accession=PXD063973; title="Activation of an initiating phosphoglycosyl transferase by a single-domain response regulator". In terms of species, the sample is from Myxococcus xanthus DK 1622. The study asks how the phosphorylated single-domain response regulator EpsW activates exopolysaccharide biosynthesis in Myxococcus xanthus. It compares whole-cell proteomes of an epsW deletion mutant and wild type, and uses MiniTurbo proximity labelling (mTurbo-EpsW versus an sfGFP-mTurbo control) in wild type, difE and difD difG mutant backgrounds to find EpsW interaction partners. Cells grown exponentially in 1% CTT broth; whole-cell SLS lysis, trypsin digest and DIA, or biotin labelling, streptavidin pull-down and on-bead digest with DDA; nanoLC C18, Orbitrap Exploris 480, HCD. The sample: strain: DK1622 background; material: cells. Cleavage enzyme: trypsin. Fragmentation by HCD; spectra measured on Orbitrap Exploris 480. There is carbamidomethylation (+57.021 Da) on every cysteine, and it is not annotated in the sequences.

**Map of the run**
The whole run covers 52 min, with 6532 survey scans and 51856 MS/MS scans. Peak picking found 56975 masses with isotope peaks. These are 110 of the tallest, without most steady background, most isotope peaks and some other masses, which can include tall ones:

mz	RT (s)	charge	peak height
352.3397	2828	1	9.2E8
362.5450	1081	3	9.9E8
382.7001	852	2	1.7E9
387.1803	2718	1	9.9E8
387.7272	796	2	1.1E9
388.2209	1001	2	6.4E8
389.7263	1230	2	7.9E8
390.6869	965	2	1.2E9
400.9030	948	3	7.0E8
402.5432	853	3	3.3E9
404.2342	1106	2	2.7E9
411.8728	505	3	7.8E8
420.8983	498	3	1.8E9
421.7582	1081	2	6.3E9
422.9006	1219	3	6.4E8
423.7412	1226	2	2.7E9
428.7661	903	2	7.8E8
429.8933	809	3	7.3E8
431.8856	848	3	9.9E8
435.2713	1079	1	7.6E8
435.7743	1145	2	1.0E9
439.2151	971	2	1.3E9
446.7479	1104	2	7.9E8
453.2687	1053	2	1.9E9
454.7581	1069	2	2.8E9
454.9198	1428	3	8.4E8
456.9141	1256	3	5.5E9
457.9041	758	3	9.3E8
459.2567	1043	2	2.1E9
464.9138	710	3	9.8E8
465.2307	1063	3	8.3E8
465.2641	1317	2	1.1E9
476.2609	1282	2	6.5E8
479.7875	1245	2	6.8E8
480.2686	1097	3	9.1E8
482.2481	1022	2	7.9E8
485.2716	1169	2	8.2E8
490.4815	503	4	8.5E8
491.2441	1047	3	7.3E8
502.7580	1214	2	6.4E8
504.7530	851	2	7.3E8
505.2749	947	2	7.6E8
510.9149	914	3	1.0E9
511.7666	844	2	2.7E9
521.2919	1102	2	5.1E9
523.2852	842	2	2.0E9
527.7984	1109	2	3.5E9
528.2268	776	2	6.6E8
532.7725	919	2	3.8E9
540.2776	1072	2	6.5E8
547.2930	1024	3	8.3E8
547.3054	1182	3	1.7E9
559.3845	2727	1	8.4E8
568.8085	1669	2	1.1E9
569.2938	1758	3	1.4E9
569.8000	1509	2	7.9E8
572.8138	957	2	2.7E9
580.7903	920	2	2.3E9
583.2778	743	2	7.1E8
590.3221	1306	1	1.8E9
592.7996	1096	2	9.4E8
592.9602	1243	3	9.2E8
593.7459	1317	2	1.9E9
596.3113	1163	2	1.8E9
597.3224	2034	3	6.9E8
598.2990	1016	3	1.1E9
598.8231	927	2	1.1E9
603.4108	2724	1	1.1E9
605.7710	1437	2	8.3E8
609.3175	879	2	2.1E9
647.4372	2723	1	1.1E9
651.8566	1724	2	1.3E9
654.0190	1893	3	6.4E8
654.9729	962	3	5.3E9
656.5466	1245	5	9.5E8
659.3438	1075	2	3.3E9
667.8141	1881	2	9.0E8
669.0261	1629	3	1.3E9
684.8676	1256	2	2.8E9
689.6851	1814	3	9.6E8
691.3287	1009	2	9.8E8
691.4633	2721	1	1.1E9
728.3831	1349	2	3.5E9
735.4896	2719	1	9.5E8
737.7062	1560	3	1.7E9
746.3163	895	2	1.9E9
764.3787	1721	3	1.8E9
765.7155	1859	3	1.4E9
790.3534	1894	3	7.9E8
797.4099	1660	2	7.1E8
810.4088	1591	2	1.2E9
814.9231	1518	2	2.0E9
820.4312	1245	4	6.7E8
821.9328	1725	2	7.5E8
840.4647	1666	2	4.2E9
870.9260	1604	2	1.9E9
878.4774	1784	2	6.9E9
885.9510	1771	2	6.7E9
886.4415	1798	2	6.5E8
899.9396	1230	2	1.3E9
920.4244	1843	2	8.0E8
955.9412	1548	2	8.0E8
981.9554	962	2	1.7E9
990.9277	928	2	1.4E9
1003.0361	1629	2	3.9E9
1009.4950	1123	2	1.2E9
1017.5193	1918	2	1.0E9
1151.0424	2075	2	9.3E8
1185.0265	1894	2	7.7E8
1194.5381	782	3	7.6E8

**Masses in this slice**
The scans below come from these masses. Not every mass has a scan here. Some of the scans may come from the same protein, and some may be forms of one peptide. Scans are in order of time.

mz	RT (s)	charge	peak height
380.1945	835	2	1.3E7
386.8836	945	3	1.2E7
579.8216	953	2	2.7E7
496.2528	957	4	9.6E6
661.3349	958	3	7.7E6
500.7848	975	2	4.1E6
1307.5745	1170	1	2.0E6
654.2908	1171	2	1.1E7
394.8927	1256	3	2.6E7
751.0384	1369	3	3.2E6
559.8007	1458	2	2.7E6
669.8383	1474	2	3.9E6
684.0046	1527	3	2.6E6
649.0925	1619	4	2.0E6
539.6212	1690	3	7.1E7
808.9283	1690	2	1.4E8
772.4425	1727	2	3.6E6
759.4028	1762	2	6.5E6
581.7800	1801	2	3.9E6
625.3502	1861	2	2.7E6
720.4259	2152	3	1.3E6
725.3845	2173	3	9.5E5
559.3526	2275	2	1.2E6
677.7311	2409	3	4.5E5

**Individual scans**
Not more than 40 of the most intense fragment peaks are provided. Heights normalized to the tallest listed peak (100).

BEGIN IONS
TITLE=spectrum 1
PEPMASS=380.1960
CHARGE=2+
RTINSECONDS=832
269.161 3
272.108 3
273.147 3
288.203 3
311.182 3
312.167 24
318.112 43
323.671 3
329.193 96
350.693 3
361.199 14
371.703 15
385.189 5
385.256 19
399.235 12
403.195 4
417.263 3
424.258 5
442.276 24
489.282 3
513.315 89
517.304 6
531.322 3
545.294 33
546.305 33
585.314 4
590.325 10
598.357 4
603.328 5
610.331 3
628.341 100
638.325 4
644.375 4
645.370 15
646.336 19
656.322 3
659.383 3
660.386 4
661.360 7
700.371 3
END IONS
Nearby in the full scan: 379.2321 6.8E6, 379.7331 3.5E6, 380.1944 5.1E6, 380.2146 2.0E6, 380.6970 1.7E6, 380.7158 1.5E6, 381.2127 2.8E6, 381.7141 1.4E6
Annotation:
  329.193 y3 +PGR
  442.276 y4 +L
  513.315 y5 +A
  628.341 y6 +D
  318.112 b3 +MDA
  311.182 y3-18
  312.167 y3-17
  610.331 y6-18
Best hit: MDALPGR - 98%

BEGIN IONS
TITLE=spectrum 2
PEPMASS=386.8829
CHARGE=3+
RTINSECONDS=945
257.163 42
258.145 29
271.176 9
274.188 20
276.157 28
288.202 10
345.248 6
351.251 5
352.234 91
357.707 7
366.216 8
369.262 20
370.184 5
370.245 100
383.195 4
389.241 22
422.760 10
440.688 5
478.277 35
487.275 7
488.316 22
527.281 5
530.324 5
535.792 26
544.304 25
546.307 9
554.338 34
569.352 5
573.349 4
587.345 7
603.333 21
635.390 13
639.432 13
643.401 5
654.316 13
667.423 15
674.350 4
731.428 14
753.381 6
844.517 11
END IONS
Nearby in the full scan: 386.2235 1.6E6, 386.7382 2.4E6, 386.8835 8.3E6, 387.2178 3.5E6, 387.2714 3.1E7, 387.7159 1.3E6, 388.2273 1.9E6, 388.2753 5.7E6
Annotation:
  276.157 y2 +EK
  389.241 y3 +I
  488.316 y4 +V
  603.333 y5 +D
  731.428 y6 +K
  366.216 y6^2
  844.517 y7 +L
  422.760 y7^2
  487.275 y8^2 +E
  544.304 y9^2 +N
  258.145 y2-18
  357.707 y6-17^2
  478.277 y8-18^2
  535.792 y9-17^2
  654.316 b6-17
  753.381 b7-17
Best hit: ANELKDVIEK - 99%

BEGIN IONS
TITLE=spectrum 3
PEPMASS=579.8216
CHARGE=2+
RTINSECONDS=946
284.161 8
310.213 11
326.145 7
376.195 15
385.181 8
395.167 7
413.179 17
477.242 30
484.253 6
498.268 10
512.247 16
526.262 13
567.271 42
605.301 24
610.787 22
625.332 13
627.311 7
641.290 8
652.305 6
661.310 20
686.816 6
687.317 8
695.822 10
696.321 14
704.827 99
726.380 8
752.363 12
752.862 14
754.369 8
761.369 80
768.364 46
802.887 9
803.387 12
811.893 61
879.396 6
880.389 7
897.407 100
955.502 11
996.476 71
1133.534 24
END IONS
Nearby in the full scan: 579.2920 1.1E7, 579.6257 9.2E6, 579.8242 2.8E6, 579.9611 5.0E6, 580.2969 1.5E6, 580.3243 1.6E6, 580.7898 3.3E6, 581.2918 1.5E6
Annotation: nothing assigned
Best hit: ANELKDVIEK - 60%

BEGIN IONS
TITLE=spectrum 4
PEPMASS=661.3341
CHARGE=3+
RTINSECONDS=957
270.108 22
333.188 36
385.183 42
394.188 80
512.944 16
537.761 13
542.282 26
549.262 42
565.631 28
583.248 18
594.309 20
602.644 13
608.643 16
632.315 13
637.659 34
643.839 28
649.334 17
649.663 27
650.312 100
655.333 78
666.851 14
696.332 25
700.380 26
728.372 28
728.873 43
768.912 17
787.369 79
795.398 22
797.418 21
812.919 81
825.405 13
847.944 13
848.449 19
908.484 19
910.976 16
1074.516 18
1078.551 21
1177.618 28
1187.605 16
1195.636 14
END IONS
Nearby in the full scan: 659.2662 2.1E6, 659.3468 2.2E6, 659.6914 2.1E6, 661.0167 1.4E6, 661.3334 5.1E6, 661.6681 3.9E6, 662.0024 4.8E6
Annotation:
  333.188 y3 +ASR
  549.262 y5 +TD
  650.312 y6 +T
  787.369 y7 +H
  394.188 y7^2
  1074.516 y10 +STV
  537.761 y10^2
  1187.605 y11 +L
  594.309 y11^2
  643.839 y12^2 +V
  700.380 y13^2 +L
  768.912 y14^2 +H
  797.418 y15^2 +G
  847.944 y16^2 +T
  565.631 y16^3
  608.643 y17^3 +E
  637.659 y18^3 +S
  583.248 b6
  696.332 b7 +L
  795.398 b8 +V
  908.484 b9 +L
  1195.636 b12 +STV
  666.851 b13^2 +H
  825.405 b16^2 +TTD
  385.183 y7-18^2
  270.108 b3-18
  1078.551 b11-18
  1177.618 b12-18
  655.333 precursor-18^3
  848.449 y16^2+i
Best hit: ASETGHLVLSTVHTTDASR - 99%

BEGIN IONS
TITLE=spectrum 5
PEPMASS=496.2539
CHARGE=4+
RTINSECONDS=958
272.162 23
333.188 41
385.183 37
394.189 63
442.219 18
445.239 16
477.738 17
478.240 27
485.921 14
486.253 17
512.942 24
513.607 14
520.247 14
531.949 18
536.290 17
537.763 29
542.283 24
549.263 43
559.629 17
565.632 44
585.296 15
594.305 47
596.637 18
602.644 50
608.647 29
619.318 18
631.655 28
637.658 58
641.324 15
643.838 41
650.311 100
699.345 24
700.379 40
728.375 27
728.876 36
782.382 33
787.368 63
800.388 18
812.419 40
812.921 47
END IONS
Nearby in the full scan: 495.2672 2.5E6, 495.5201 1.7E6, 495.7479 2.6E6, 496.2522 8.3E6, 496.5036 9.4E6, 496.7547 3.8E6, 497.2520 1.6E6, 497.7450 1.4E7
The same neutral mass as scan 4, at another charge and at about the same time. Recurring here: that scan's y7^2, y10^2, y11^2, y12^2, y13^2, y16^3, y17^3 and y18^3.
Annotation:
  333.188 y3 +ASR
  549.263 y5 +TD
  650.311 y6 +T
  787.368 y7 +H
  394.189 y7^2
  537.763 y10^2 +STV
  594.305 y11^2 +L
  643.838 y12^2 +V
  700.379 y13^2 +L
  512.942 y14^3 +H
  531.949 y15^3 +G
  565.632 y16^3 +T
  608.647 y17^3 +E
  637.658 y18^3 +S
  385.183 y7-18^2
  585.296 y11-18^2
Best hit: ASETGHLVLSTVHTTDASR - 99%

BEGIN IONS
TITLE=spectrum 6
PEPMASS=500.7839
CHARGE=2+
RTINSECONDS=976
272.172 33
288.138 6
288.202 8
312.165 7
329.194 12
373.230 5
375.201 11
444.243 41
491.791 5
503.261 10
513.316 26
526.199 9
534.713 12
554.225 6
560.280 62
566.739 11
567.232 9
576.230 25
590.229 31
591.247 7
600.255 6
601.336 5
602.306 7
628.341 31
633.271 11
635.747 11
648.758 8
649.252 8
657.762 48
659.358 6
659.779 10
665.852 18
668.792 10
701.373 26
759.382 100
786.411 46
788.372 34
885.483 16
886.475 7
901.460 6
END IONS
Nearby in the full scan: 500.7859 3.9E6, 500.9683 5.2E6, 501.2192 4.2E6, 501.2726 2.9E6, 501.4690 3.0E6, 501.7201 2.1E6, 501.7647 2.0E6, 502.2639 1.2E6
Against scan 1, this peptide measures about 241.18 Da heavier. Recurring here: scan 1's y3, y5 and y6.
Annotation:
  329.194 y3 +PGR
  513.316 y5 +AL
  628.341 y6 +D
  759.382 y7 +M
  444.243 y8^2 +K
  373.230 b3 +IKM
  312.165 y3-17
Best hit: IKMDALPGR - 80% / LKMDALPGR - 15%
These differ only by I and L, which have the same mass.

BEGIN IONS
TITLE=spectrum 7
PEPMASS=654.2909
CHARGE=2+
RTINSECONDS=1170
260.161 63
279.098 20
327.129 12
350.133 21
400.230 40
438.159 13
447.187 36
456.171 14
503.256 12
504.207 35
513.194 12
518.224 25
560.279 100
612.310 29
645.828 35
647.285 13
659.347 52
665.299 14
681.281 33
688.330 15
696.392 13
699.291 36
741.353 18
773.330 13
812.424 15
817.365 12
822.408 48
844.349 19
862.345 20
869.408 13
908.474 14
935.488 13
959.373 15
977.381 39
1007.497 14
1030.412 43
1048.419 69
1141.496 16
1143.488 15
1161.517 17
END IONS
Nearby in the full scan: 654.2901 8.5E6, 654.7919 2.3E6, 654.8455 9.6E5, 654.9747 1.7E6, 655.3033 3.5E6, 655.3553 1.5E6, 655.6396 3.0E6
Annotation:
  260.161 y2 +IQ
  699.291 b8
  862.345 b9 +Y
  977.381 b10 +D
  1048.419 b11 +A
  1161.517 b12 +I
  817.365 y8-17
  327.129 b4-18
  456.171 b5-18
  513.194 b6-18
  681.281 b8-18
  844.349 b9-18
  959.373 b10-18
  1030.412 b11-18
  1143.488 b12-18
  350.133 AYD internal
  447.187 PAYD internal
  518.224 PAYDA internal
Best hit: EGASEGPAYDAIQ - 90%
Further peaks fit a co-eluting peptide: NAHSATTWSGQYVGGAEAR, charge 3, m/z 654.97; its peaks: y5 503.256, y6 560.279, y7 659.347, y8 822.408, b11 1141.496

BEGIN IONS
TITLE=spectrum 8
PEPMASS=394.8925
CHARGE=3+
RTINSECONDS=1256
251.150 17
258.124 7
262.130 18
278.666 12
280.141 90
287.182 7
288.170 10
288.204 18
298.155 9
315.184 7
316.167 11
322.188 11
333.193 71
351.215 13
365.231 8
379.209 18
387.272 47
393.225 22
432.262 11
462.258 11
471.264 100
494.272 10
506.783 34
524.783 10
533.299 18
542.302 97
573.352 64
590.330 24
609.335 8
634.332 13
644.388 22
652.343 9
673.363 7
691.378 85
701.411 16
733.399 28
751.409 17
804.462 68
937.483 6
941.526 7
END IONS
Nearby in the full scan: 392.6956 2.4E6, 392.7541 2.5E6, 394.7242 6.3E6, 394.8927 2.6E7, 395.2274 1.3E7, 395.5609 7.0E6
Annotation: nothing assigned
Best hit: unidentified

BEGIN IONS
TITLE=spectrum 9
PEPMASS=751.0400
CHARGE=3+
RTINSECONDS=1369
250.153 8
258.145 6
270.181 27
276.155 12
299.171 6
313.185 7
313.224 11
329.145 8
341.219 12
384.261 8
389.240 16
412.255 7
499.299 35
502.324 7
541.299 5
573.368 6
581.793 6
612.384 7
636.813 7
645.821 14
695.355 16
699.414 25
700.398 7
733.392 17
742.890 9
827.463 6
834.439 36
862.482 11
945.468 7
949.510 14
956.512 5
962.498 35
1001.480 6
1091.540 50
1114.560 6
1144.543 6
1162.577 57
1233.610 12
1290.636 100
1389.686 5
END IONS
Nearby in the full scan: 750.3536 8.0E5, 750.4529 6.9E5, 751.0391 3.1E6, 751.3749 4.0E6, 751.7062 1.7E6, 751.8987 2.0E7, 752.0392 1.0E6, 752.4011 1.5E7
Annotation:
  499.299 y5
  250.153 y5^2
  612.384 y6 +L
  862.482 y8 +YS
  949.510 y9 +S
  699.414 b6
  827.463 b7 +Q
  956.512 b8 +E
Best hit: KQIDTLQECDASYSLPGVAR - 90%
Further peaks fit a co-eluting peptide: LVGAAEQTCALLEK, charge 2, m/z 751.90; its peaks: b3 270.181, y2 276.155, b4 341.219, y3 389.240, b5 412.255, y4 502.324, b6 541.299, y6 733.392, y7 834.439, y8 962.498, b10 1001.480, y9 1091.540, b11 1114.560, y10 1162.577, y11 1233.610, y12 1290.636

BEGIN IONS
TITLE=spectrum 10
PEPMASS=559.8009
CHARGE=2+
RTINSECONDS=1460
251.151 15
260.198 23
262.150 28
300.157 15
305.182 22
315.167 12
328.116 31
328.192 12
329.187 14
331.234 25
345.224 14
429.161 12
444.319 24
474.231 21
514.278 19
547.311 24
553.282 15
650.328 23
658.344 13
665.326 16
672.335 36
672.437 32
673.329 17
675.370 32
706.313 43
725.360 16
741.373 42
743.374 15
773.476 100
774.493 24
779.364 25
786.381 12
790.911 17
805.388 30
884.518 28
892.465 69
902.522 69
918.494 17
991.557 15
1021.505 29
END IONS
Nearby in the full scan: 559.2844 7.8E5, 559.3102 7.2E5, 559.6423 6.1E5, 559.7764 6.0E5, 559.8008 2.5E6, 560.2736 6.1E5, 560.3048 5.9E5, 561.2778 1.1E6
Annotation:
  260.198 y2 +LK
  331.234 y3 +A
  444.319 y4 +I
  672.437 y6 +ID
  773.476 y7 +T
  902.522 y8 +E
  884.518 y8-18
  328.116 b3-18
  429.161 b4-18
  300.157 DIA internal
Best hit: DTETIDIALK - 99%

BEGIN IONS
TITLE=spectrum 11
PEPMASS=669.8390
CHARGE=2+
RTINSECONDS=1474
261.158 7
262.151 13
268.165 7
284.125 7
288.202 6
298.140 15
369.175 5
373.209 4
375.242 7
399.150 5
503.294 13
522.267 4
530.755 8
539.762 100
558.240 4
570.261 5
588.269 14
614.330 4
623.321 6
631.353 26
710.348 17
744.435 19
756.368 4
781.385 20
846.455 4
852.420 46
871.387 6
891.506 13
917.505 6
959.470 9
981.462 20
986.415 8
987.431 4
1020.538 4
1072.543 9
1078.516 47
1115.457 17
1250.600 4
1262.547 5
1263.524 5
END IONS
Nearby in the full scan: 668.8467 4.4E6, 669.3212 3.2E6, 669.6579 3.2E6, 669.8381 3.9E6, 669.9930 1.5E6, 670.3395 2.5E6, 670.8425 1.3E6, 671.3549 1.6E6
Annotation:
  522.267 y4
  623.321 y5 +T
  710.348 y6 +S
  781.385 y7 +A
  852.420 y8 +A
  981.462 y9 +E
  1078.516 y10 +P
  539.762 y10^2
  261.158 b2 +FL
  530.755 y10-18^2
  298.140 PEA internal
  369.175 PEAA internal
Best hit: FLPEAASTFAER - 99%

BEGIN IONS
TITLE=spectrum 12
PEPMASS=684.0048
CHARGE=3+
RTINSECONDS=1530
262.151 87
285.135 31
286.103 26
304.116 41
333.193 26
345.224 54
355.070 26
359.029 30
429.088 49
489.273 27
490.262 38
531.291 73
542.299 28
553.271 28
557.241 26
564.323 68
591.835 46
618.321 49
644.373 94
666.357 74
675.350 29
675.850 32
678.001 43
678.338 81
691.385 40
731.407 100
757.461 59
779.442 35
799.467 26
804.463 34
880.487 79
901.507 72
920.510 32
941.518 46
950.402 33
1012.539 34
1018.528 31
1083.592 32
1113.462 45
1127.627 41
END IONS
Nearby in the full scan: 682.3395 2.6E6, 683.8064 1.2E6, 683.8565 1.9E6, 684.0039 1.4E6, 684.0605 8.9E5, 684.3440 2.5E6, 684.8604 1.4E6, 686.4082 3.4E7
Annotation:
  345.224 y3 +IGR
  531.291 y5 +AD
  644.373 y6 +I
  757.461 y7 +L
  920.510 y8 +Y
  1083.592 y9 +Y
  542.299 y9^2
  950.402 b9-17
  1113.462 b10-17
  557.241 b10-17^2
  678.001 precursor-18^3
  678.338 precursor-17^3
Best hit: QQTATDHGQYYLIADIGR - 90%

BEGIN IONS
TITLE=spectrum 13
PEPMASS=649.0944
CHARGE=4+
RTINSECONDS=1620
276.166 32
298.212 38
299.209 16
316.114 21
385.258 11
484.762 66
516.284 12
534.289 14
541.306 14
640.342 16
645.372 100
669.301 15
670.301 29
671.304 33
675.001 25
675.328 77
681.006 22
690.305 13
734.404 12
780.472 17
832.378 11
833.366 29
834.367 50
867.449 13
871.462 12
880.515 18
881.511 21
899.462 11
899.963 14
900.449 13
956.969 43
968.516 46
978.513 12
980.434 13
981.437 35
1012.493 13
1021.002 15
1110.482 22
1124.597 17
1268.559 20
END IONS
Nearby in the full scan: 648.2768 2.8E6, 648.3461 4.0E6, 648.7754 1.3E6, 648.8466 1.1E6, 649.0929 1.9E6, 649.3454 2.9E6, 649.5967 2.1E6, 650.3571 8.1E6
Annotation:
  645.372 y5
  734.404 y12^2
  899.462 y16^2
  956.969 y17^2 +N[Deamidated]
  1021.002 y18^2 +Q
  681.006 y18^3
  298.212 b3 +LLA
  1012.493 y18-17^2
  899.963 y16^2+i
Best hit: LLAVGVQN[Deamidated]GASDIHFRPGDPPIYR - 85%

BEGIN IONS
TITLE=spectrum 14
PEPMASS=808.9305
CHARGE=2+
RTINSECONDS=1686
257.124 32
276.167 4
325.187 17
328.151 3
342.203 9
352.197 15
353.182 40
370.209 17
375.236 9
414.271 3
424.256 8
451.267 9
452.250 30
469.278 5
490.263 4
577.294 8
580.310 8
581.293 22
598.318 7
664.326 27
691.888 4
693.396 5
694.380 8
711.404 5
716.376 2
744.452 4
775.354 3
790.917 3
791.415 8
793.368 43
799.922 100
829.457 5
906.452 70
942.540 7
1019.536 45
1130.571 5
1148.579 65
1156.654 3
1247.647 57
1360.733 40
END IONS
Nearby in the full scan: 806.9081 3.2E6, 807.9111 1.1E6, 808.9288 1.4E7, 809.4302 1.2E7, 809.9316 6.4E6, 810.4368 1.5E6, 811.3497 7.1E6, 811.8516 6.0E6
Annotation:
  716.376 y6
  829.457 y7 +I
  942.540 y8 +I
  691.888 y12^2
Best hit: AYPETIIIDQNLAR - 90%

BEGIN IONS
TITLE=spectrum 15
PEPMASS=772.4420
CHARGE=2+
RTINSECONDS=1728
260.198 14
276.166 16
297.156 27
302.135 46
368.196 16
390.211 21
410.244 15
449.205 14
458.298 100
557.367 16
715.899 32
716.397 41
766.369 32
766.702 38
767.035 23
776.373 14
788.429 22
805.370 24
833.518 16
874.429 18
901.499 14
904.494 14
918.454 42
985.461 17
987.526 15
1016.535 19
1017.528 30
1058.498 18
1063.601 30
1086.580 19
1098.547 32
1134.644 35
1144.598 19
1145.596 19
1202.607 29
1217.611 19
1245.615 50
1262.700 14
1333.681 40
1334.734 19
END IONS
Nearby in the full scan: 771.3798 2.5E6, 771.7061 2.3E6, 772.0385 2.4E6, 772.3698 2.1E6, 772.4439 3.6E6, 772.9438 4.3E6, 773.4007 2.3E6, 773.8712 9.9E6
Annotation:
  260.198 y2 +LK
  458.298 y4 +PT
  557.367 y5 +V
  833.518 y7 +YI
  1063.601 y9 +TE
  1134.644 y10 +A
  1262.700 y11 +Q
  715.899 y13^2 +PA
  410.244 b4
  874.429 b8
  987.526 b9 +I
  1086.580 b10 +V
  297.156 PAQ internal
  302.135 ATE internal
  368.196 PAQA internal
  716.397 y13^2+i
Best hit: LPAQATEYIVPTLK - 99%

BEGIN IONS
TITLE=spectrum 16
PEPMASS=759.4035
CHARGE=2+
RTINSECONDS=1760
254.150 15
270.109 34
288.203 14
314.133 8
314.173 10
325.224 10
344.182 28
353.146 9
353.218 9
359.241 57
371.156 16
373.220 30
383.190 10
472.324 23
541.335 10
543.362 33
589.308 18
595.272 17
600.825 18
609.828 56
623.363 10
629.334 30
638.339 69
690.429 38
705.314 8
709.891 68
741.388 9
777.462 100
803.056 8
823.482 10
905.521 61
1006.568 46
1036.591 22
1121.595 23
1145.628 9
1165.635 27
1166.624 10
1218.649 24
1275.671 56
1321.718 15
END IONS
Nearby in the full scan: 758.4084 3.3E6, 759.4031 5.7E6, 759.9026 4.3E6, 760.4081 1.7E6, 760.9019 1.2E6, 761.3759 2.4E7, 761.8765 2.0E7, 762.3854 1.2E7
Annotation:
  288.203 y2 +LR
  359.241 y3 +A
  472.324 y4 +I
  543.362 y5 +A
  690.429 y6 +F
  777.462 y7 +S
  905.521 y8 +Q
  1006.568 y9 +T
  1121.595 y10 +D
  1218.649 y11 +P
  609.828 y11^2
  1275.671 y12 +G
  638.339 y12^2
  600.825 y11-18^2
  629.334 y12-18^2
  595.272 b6-18
  270.109 GPD internal
  314.133 PDT internal
  371.156 GPDT internal
  383.190 IGPD internal
Best hit: EIGPDTQSFAIALR - 99%

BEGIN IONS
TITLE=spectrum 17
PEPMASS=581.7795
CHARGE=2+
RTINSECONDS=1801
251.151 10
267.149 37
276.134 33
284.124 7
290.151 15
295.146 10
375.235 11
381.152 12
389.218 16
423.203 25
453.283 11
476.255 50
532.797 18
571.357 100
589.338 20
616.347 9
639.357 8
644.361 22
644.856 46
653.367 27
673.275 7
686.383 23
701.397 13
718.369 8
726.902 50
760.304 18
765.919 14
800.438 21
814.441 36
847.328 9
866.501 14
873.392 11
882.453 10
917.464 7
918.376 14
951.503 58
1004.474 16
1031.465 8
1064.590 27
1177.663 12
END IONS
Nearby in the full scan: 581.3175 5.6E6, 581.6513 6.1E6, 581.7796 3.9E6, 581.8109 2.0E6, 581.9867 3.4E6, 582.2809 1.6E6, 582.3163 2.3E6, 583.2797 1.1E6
Annotation:
  453.283 y4
  616.347 y5 +Y
  917.464 y7 +DW
  1004.474 y8 +S
  847.328 b7
  918.376 b8 +A
  1031.465 b9 +I
Best hit: ASSDWYHAIL - 90%

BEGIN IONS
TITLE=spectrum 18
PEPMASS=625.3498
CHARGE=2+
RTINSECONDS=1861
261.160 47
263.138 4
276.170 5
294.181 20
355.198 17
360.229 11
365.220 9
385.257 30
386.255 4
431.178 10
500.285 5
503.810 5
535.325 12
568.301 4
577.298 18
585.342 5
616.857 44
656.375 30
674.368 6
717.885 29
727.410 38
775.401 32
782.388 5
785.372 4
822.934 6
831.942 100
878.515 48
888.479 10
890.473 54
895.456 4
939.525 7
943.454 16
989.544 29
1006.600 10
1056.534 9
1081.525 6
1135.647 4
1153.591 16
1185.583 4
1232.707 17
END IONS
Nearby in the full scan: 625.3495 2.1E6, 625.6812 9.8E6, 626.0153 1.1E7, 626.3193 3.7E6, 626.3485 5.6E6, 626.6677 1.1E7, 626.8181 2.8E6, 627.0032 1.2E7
Annotation:
  385.257 y3 +PLR
  500.285 y4 +D
  656.375 y6 +GV
  727.410 y7 +A
  890.473 y8 +Y
  989.544 y9 +V
  261.160 b2 +FL
  360.229 b3 +V
Best hit: FLVYAGVDPLR - 99%
Further peaks fit a co-eluting peptide: VILDSDPEKPFVGLAFK, charge 3, m/z 625.68; its peaks: y2 294.181, y3 365.220, y5 535.325, y8 878.515, y10 1135.647, y11 1232.707

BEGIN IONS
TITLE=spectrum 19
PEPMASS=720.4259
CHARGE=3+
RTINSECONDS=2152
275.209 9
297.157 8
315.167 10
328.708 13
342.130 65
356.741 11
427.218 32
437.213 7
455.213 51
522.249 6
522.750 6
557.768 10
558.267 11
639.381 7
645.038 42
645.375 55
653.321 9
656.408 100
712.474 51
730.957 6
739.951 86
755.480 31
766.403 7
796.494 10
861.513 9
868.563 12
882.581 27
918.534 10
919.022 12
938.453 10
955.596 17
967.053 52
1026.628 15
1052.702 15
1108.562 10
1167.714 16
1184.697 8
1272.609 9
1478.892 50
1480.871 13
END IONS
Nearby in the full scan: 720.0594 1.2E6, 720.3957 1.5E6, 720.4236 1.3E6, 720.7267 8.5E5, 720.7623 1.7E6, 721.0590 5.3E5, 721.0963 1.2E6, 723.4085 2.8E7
Annotation:
  275.209 y2 +KK
  712.474 y6
  356.741 y6^2
  882.581 y8 +GL
  1167.714 y11 +DGL
  1478.892 y14 +PTI
  739.951 y14^2
  796.494 y15^2 +I
  918.534 y17^2 +DE
  967.053 y18^2 +P
  645.038 y18^3
  730.957 y14-18^2
  342.130 PDE internal
  427.218 PTID internal
  455.213 IPDE internal
  653.321 PDEIPT internal
  645.375 y18^3+i
Best hit: IIPDEIPTIDGLGLPQVLKK - 90%
Further peaks fit a co-eluting peptide: NTVFNAQAQSAASLVPSLLAR, charge 3, m/z 720.06; its peaks: b3 315.167, y6 656.408, y7 755.480, y8 868.563, y9 955.596, y10 1026.628, y12 1184.697

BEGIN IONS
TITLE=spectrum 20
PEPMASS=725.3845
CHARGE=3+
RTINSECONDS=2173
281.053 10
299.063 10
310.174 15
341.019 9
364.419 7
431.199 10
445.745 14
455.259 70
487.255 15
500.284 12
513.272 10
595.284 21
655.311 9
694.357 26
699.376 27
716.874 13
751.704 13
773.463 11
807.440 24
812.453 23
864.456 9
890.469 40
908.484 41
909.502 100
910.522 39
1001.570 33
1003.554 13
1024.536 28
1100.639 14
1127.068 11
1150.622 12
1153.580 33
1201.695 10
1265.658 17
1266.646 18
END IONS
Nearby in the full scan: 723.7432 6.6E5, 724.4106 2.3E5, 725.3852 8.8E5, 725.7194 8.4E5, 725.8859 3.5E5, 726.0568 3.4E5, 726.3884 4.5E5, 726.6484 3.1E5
Annotation:
  310.174 y2 +YK
  699.376 y5 +EFI
  812.453 y6 +I
  909.502 y7 +P
  455.259 y7^2
  1024.536 y8 +D
  1153.580 y9 +E
  1266.646 y10 +I
  595.284 b5
  694.357 b6 +V
  807.440 b7 +L
  908.484 b8 +T
  1150.622 b10 +IE
  1265.658 b11 +D
  890.469 b8-18
  445.745 b8-18^2
  1003.554 b9-18
  487.255 PIEF internal
Best hit: TENLHVLTIEDPIEFIYK - 99%

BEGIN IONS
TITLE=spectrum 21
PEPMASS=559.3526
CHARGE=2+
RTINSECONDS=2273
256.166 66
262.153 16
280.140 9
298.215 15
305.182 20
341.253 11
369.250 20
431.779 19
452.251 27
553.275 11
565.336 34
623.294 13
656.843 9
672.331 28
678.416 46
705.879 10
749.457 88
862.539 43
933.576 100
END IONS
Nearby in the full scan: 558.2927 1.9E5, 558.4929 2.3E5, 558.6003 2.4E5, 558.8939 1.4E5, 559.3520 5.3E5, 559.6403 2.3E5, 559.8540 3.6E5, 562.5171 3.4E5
Annotation:
  305.182 y3 +TGK
  452.251 y4 +F
  565.336 y5 +L
  678.416 y6 +L
  749.457 y7 +A
  862.539 y8 +L
  431.779 y8^2
  933.576 y9 +A
  256.166 b3 +AIA
  369.250 b4 +L
  341.253 a4
  298.215 IAL internal
Best hit: AIALALLFTGK - 99%

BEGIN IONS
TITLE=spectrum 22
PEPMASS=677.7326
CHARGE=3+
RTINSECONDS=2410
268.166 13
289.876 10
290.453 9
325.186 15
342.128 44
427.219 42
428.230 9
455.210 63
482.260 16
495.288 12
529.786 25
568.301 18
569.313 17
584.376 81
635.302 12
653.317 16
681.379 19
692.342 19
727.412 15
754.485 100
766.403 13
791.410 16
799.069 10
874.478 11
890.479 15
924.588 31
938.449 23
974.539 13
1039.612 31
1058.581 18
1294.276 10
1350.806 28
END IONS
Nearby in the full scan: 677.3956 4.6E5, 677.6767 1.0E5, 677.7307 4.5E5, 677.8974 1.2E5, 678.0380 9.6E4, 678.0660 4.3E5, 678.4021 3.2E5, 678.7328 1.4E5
Relative to scan 19, the neutral mass is about 128.08 Da lighter. Moved by the same mass: that scan's y8 to 754.485 (y7 here), y11 to 1039.612 (y10 here), y14 to 1350.806 (y13 here).
Annotation:
  584.376 y5
  754.485 y7 +GL
  924.588 y9 +GL
  1039.612 y10 +D
  1350.806 y13 +PTI
  568.301 b5
  681.379 b6 +I
  974.539 b9-18
  268.166 GLP internal
  325.186 PQV internal
  342.128 PDE internal
  427.219 PTID internal
  653.317 PDEIPT internal
Best hit: IIPDEIPTIDGLGLPQVLK - 90%

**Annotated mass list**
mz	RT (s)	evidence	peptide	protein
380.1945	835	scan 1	MDALPGR	coxB
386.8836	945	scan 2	ANELKDVIEK	Type IV pili twitching motility protein PilT (A0AAE6FV31)
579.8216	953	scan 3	ANELKDVIEK (uncertain)	Type IV pili twitching motility protein PilT (A0AAE6FV31), if the peptide is right
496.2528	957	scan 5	ASETGHLVLSTVHTTDASR	Type IV pili twitching motility protein PilT (A0AAE6FV31)
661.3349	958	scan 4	ASETGHLVLSTVHTTDASR	Type IV pili twitching motility protein PilT (A0AAE6FV31)
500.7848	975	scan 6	IKMDALPGR (I or L uncertain)	coxB
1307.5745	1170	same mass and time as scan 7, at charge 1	EGASEGPAYDAIQ	coxB
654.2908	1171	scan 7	EGASEGPAYDAIQ	coxB
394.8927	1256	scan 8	not assigned	-
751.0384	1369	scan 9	KQIDTLQECDASYSLPGVAR	Type IV pili twitching motility protein PilT (A0AAE6FV31)
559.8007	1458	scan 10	DTETIDIALK	Type IV pili twitching motility protein PilT (A0AAE6FV31)
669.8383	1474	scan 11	FLPEAASTFAER	coxB
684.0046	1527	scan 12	QQTATDHGQYYLIADIGR	STAS/SEC14 domain-containing protein (Q1CW14)
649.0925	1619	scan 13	LLAVGVQN[Deamidated]GASDIHFRPGDPPIYR	Type IV pili twitching motility protein PilT (A0AAE6FV31)
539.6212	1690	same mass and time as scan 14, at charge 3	AYPETIIIDQNLAR	snorO
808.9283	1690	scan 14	AYPETIIIDQNLAR	snorO
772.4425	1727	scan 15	LPAQATEYIVPTLK	coxB
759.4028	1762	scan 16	EIGPDTQSFAIALR	Type IV pili twitching motility protein PilT (A0AAE6FV31)
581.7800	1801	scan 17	ASSDWYHAIL	STAS/SEC14 domain-containing protein (Q1CW14)
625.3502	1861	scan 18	FLVYAGVDPLR	Amidohydrolase family protein (Q1DG46)
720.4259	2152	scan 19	IIPDEIPTIDGLGLPQVLKK	Type IV pili twitching motility protein PilT (A0AAE6FV31)
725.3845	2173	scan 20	TENLHVLTIEDPIEFIYK	Type IV pili twitching motility protein PilT (A0AAE6FV31)
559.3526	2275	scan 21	AIALALLFTGK	STAS/SEC14 domain-containing protein (Q1CW14)
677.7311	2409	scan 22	IIPDEIPTIDGLGLPQVLK	Type IV pili twitching motility protein PilT (A0AAE6FV31)

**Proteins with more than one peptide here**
- Scans 1, 6, 7, 11 and 15: 5 peptides of cytochrome-c oxidase (coxB, Q1CZF2). These scans cover residues 10-21, 55-68, 156-164 and 336-348 of its 348 residues.
- Scans 2, 4, 5, 9, 10, 13, 16, 19, 20 and 22: 9 peptides of Type IV pili twitching motility protein PilT (BHS09_02025, A0AAE6FV31). These scans cover residues 16-39, 72-91, 109-128, 161-178, 188-201, 218-246 and 310-319 of its 364 residues. Scan 3 may belong here too.
- Scans 12, 17 and 21: 3 peptides of STAS/SEC14 domain-containing protein (MXAN_7296, Q1CW14). These scans cover residues 44-61, 76-85 and 99-109 of its 139 residues.